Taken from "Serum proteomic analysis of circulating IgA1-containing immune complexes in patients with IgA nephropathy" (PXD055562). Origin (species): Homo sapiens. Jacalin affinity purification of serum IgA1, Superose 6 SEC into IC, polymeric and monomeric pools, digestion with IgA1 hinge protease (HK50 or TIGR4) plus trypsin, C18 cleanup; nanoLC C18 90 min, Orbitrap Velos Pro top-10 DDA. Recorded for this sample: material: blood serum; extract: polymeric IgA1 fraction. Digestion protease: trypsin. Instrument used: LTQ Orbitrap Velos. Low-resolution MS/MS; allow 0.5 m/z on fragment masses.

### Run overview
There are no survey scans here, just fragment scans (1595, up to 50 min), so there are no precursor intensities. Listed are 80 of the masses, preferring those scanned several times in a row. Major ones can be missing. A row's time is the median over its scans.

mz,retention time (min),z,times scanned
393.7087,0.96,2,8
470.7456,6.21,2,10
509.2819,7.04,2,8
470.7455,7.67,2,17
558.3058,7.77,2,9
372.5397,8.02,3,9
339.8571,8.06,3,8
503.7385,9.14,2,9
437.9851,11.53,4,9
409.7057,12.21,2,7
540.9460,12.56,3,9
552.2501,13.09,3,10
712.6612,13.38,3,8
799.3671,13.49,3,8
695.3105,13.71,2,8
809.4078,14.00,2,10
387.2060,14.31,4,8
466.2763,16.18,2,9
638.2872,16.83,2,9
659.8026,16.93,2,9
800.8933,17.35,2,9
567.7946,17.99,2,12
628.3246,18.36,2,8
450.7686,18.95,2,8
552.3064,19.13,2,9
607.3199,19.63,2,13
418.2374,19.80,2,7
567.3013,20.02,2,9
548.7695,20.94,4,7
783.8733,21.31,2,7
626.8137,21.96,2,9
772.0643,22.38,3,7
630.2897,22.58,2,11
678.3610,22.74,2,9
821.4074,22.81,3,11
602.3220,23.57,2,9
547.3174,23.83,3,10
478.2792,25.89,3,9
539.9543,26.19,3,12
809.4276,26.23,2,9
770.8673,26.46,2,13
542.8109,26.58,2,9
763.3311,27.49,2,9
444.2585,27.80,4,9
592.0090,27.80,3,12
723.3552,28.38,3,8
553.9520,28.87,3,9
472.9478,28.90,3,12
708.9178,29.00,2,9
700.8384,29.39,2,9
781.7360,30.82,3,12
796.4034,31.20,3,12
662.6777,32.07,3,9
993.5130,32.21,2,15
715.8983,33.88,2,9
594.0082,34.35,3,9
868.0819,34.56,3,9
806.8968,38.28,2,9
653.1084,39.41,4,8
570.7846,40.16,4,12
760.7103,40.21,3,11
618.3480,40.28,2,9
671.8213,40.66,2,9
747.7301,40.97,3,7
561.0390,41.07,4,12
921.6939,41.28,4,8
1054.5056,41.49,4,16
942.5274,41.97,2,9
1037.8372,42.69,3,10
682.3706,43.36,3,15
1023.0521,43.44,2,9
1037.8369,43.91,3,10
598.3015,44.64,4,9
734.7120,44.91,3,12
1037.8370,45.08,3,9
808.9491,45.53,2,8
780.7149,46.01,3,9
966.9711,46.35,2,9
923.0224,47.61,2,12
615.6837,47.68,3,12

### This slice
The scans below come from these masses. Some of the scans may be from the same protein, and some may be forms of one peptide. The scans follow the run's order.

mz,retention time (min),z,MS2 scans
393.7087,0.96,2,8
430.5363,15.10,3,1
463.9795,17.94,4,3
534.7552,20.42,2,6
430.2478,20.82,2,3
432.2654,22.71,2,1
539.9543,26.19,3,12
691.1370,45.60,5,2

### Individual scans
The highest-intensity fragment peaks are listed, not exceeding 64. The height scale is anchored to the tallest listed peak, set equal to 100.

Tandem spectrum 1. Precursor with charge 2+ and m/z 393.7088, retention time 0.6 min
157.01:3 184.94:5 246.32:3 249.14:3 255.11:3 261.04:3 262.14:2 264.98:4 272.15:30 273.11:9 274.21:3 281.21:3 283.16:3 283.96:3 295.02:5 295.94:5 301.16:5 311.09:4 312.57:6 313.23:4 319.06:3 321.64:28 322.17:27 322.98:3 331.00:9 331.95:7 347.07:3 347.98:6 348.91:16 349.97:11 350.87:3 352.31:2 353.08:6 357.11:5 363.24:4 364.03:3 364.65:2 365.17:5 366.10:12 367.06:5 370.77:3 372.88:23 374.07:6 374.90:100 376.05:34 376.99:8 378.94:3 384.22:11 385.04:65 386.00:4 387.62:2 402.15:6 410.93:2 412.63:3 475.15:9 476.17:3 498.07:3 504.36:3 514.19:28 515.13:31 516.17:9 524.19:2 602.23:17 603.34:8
Peptide matches:
  GSQELPR | 98%
Peak annotations: 272.15 -> y(2) +PR, 514.19 -> y(4) +EL, 321.64 -> y(5)^2 +Q, 273.11 -> b(3) +GSQ, 402.15 -> b(4) +E, 515.13 -> b(5) +L, 157.01 -> y(1)-H2O, 516.17 -> b(5) iso1

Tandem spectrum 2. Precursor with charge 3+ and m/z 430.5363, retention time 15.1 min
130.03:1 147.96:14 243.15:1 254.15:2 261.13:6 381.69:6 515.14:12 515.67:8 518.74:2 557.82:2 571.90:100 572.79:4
Peptide matches:
  RPHETGGYMLE | 85%
Peak annotations: 147.96 -> y(1) +E, 261.13 -> y(2) +L, 254.15 -> b(2) +RP, 515.14 -> b(9)^2, 571.90 -> b(10)^2 +L, 381.69 -> b(10)^3

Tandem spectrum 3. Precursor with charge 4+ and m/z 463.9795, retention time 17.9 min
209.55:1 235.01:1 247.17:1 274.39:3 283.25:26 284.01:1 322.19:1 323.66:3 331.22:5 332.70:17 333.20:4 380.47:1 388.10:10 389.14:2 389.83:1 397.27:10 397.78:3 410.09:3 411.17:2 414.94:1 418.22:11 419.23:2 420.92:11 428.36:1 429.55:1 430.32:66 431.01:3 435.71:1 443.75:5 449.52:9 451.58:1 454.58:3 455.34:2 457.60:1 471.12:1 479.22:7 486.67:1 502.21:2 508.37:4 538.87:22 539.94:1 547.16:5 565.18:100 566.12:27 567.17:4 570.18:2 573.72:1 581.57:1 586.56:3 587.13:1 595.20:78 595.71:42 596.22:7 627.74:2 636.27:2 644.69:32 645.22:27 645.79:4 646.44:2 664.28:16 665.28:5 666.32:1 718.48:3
Peptide matches:
  HEEAHHTAYLVFSPSK | 90%
Peak annotations: 331.22 -> y(3) +PSK, 418.22 -> y(4) +S, 565.18 -> y(5) +F, 283.25 -> y(5)^2, 664.28 -> y(6) +V, 332.70 -> y(6)^2, 538.87 -> b(9)^2, 595.20 -> b(10)^2 +L, 397.27 -> b(10)^3, 644.69 -> b(11)^2 +V, 430.32 -> b(11)^3, 718.48 -> b(12)^2 +F, 547.16 -> y(5)-H2O, 419.23 -> y(4) iso1, 566.12 -> y(5) iso1, 665.28 -> y(6) iso1

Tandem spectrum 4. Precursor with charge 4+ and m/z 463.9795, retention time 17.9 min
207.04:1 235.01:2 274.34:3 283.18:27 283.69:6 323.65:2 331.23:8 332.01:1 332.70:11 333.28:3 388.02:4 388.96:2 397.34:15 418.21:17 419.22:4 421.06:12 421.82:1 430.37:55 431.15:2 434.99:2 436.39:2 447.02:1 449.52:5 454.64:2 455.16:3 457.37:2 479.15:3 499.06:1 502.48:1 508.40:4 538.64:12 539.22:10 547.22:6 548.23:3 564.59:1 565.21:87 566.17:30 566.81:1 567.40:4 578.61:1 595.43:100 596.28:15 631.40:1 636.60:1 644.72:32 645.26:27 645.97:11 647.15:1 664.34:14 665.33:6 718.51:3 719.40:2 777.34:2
Same precursor as scan 3 and at about the same time. Recurring here: scan 3's b(11)^3, b(12)^2, y(3), y(4), y(5), y(5)^2, y(6) and y(6)^2.
Peptide matches:
  HEEAHHTAYLVFSPSK | 90%
Peak annotations: 331.23 -> y(3) +PSK, 418.21 -> y(4) +S, 565.21 -> y(5) +F, 283.18 -> y(5)^2, 664.34 -> y(6) +V, 332.70 -> y(6)^2, 538.64 -> b(9)^2, 595.43 -> b(10)^2 +L, 397.34 -> b(10)^3, 644.72 -> b(11)^2 +V, 430.37 -> b(11)^3, 718.51 -> b(12)^2 +F, 547.22 -> y(5)-H2O, 419.22 -> y(4) iso1, 566.17 -> y(5) iso1, 665.33 -> y(6) iso1

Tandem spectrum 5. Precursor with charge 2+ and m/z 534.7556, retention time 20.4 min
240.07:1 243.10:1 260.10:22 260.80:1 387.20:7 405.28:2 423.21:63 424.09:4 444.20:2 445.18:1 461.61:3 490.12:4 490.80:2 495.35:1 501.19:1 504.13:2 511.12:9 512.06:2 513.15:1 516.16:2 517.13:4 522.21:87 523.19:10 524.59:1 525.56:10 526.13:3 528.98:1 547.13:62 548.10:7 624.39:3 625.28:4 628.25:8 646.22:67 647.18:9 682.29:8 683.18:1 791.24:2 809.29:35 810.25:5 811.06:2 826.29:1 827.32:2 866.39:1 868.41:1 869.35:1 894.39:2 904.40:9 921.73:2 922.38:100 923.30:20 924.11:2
Peptide matches:
  VTGEGCVYLQ | 99%
Peak annotations: 260.10 -> y(2) +LQ, 423.21 -> y(3) +Y, 522.21 -> y(4) +V, 625.28 -> y(5) +C, 682.29 -> y(6) +G, 387.20 -> b(4), 444.20 -> b(5) +G, 547.13 -> b(6) +C, 646.22 -> b(7) +V, 809.29 -> b(8) +Y, 922.38 -> b(9) +L, 628.25 -> b(7)-H2O, 904.40 -> b(9)-H2O, 525.56 -> prec-H2O^2, 424.09 -> y(3) iso1, 523.19 -> y(4) iso1, 548.10 -> b(6) iso1, 647.18 -> b(7) iso1, 683.18 -> y(6) iso1, 810.25 -> b(8) iso1, 923.30 -> b(9) iso1

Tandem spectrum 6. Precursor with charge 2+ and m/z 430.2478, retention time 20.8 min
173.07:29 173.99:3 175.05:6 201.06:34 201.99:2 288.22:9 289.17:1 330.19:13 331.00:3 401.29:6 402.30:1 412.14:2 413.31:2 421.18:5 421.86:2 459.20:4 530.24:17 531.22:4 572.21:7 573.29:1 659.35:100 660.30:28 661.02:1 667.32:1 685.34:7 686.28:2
Peptide matches:
  ISLEELR | 45%
  ISELIER | 10%
The evidence is split between these peptides.
Peak annotations (first sequence): 175.05 -> y(1) +R, 288.22 -> y(2) +L, 659.35 -> y(5) +LEE, 330.19 -> y(5)^2, 201.06 -> b(2) +IS, 572.21 -> b(5) +LEE, 685.34 -> b(6) +L, 667.32 -> b(6)-H2O, 173.07 -> a(2), 421.18 -> prec-H2O^2, 573.29 -> b(5) iso1, 660.30 -> y(5) iso1, 686.28 -> b(6) iso1

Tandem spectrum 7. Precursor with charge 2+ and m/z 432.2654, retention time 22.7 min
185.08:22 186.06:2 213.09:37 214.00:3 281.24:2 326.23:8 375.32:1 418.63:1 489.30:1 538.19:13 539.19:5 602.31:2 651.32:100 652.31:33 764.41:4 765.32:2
Peptide matches:
  VLIYLDK | 99%
Peak annotations: 538.19 -> y(4), 651.32 -> y(5) +I, 764.41 -> y(6) +L, 213.09 -> b(2) +VL, 326.23 -> b(3) +I, 489.30 -> b(4) +Y, 602.31 -> b(5) +L, 185.08 -> a(2), 539.19 -> y(4) iso1, 652.31 -> y(5) iso1, 765.32 -> y(6) iso1

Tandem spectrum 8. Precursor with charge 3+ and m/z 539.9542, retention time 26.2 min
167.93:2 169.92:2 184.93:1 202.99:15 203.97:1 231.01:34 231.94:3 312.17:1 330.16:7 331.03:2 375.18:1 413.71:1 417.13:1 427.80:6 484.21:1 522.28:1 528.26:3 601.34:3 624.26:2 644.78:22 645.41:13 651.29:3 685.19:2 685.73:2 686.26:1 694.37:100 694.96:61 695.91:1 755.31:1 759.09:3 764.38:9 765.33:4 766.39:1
Peptide matches:
  TEVSSNHVLIYLDK | 99%
Peak annotations: 651.29 -> y(5), 764.38 -> y(6) +L, 601.34 -> y(10)^2, 644.78 -> y(11)^2 +S, 694.37 -> y(12)^2 +V, 759.09 -> y(13)^2 +E, 231.01 -> b(2) +TE, 330.16 -> b(3) +V, 755.31 -> b(7), 427.80 -> b(8)^2 +V, 202.99 -> a(2), 765.33 -> y(6) iso1

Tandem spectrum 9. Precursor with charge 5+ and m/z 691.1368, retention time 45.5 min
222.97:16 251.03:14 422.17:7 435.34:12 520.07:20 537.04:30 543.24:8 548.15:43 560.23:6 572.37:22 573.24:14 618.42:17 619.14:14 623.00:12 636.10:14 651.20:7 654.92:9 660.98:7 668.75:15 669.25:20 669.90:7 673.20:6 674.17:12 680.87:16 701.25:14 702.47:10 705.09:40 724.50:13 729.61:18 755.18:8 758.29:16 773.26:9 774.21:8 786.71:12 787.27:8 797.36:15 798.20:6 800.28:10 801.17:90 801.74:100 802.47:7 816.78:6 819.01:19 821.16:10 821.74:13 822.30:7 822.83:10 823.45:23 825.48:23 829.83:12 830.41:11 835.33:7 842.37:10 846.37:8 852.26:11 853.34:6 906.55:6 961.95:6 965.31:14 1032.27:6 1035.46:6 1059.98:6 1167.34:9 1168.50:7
Peptide matches:
  YSGNDVTDISDDRFPKPPEIANGYVEHLFR | 99%
Peak annotations: 572.37 -> y(4), 701.25 -> y(5) +E, 800.28 -> y(6) +V, 623.00 -> y(16)^3, 801.17 -> y(20)^3, 829.83 -> y(21)^3 +S, 251.03 -> b(2) +YS, 422.17 -> b(4) +GN, 537.04 -> b(5) +D, 636.10 -> b(6) +V, 852.26 -> b(8) +TD, 965.31 -> b(9) +I, 1167.34 -> b(11) +SD, 520.07 -> b(5)-NH3, 619.14 -> b(6)-NH3, 222.97 -> a(2), 773.26 -> y(13)^2 or b(21)^3, 853.34 -> b(8) iso1, 1168.50 -> b(11) iso1

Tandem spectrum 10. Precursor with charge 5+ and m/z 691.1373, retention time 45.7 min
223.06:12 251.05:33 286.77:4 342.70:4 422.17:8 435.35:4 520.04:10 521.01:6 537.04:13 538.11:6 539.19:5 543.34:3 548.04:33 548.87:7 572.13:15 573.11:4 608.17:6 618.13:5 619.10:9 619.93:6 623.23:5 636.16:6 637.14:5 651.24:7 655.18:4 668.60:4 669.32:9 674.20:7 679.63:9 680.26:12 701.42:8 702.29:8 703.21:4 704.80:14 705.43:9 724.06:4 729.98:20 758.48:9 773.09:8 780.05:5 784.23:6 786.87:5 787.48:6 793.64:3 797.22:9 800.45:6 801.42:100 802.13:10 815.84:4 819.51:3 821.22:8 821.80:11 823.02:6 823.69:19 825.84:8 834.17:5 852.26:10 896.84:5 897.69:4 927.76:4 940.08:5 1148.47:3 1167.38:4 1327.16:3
The same precursor as scan 9 and at about the same time. Shared peaks include scan 9's b(4), b(5), b(6), b(8), b(11), y(4), y(5) and y(6).
Peptide matches:
  YSGNDVTDISDDRFPKPPEIANGYVEHLFR | 90%
Peak annotations: 435.35 -> y(3) +LFR, 572.13 -> y(4) +H, 286.77 -> y(4)^2, 701.42 -> y(5) +E, 800.45 -> y(6) +V, 773.09 -> y(13)^2, 821.80 -> y(14)^2 +P, 251.05 -> b(2) +YS, 422.17 -> b(4) +GN, 537.04 -> b(5) +D, 636.16 -> b(6) +V, 852.26 -> b(8) +TD, 1167.38 -> b(11) +ISD, 669.32 -> b(18)^3, 520.04 -> b(5)-NH3, 618.13 -> b(6)-H2O, 619.10 -> b(6)-NH3, 223.06 -> a(2), 538.11 -> b(5) iso1, 573.11 -> y(4) iso1

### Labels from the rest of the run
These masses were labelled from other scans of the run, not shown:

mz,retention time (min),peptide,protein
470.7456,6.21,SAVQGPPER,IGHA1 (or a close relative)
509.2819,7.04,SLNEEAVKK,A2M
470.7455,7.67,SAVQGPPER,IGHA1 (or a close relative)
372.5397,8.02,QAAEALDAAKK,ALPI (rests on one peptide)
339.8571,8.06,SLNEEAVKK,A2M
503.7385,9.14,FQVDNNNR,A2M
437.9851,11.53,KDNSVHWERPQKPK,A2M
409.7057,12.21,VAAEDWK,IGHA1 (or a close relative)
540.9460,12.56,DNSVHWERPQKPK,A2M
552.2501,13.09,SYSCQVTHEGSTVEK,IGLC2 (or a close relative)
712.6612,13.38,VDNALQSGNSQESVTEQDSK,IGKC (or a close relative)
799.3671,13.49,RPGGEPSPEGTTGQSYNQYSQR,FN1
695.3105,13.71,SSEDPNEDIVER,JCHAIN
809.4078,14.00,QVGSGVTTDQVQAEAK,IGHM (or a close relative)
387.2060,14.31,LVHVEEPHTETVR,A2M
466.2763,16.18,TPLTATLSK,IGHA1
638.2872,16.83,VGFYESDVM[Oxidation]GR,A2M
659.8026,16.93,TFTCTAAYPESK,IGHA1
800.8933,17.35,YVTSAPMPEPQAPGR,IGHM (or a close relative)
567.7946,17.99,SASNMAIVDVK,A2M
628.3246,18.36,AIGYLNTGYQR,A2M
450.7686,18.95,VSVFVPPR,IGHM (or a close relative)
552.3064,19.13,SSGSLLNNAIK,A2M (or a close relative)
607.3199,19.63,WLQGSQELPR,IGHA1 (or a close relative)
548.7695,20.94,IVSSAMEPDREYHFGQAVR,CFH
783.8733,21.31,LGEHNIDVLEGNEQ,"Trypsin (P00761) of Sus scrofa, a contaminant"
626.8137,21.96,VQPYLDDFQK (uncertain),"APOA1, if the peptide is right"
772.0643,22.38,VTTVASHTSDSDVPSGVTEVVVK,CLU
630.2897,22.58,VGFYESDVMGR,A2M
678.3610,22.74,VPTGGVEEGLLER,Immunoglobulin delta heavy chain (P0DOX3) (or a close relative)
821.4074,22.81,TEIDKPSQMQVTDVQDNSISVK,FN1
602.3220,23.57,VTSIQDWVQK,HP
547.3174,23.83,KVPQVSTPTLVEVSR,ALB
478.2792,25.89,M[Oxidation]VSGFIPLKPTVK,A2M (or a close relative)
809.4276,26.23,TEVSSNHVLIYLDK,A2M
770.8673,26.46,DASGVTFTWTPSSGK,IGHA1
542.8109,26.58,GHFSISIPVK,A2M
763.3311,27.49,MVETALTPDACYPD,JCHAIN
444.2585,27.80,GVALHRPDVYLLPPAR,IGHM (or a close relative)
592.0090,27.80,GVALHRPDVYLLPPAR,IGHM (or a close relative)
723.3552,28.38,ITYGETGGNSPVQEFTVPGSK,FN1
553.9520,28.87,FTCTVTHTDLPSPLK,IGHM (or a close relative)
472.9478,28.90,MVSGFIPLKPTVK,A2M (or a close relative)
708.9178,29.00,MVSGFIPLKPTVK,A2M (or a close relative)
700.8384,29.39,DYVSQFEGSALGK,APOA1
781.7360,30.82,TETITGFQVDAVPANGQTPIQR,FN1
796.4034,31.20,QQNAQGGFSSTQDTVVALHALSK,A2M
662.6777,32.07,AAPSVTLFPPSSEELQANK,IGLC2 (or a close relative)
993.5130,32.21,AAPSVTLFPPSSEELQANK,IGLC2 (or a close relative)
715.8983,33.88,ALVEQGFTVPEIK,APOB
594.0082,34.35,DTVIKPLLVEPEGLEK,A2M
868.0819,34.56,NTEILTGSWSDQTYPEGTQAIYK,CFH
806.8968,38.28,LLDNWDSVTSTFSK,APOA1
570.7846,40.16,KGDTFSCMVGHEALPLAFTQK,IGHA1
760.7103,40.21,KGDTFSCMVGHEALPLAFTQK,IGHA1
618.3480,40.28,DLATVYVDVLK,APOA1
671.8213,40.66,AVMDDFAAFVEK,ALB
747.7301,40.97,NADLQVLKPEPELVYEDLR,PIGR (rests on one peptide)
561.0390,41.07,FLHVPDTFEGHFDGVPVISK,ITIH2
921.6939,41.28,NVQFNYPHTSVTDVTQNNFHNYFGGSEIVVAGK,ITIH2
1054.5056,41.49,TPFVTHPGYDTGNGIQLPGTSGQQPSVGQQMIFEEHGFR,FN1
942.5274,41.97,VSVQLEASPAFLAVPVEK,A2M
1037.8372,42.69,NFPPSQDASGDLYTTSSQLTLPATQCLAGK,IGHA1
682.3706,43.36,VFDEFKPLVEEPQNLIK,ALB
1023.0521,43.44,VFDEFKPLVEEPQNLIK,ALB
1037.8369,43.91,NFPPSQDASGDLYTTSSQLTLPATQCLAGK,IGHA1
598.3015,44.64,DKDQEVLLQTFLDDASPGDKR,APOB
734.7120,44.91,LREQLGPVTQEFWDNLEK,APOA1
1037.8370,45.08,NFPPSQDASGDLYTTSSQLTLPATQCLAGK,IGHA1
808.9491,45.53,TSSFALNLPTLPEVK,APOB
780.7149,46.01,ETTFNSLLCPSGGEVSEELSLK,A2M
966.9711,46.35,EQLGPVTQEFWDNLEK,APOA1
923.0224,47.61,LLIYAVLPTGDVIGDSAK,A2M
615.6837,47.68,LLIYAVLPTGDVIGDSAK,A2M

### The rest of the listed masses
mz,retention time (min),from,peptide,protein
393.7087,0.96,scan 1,GSQELPR,IGHA1 (or a close relative)
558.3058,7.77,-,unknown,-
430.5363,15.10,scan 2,RPHETGGYMLE,FN1
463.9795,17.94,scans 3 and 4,HEEAHHTAYLVFSPSK,A2M
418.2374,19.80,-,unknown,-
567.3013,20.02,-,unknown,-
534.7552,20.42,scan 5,VTGEGCVYLQ,A2M
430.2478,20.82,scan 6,ISLEELR (only a guess),-
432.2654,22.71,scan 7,VLIYLDK,A2M (or a close relative)
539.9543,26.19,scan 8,TEVSSNHVLIYLDK,A2M
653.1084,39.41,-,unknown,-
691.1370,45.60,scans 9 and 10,YSGNDVTDISDDRFPKPPEIANGYVEHLFR,HPR

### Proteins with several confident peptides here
- Scans 3, 4, 5, 7 and 8: 4 peptides of Alpha-2-macroglobulin (A2M, P01023). These scans cover residues 441-456, 1316-1325 and 1408-1421 of its 1474 residues. 1 of the peptides could also come from a close relative.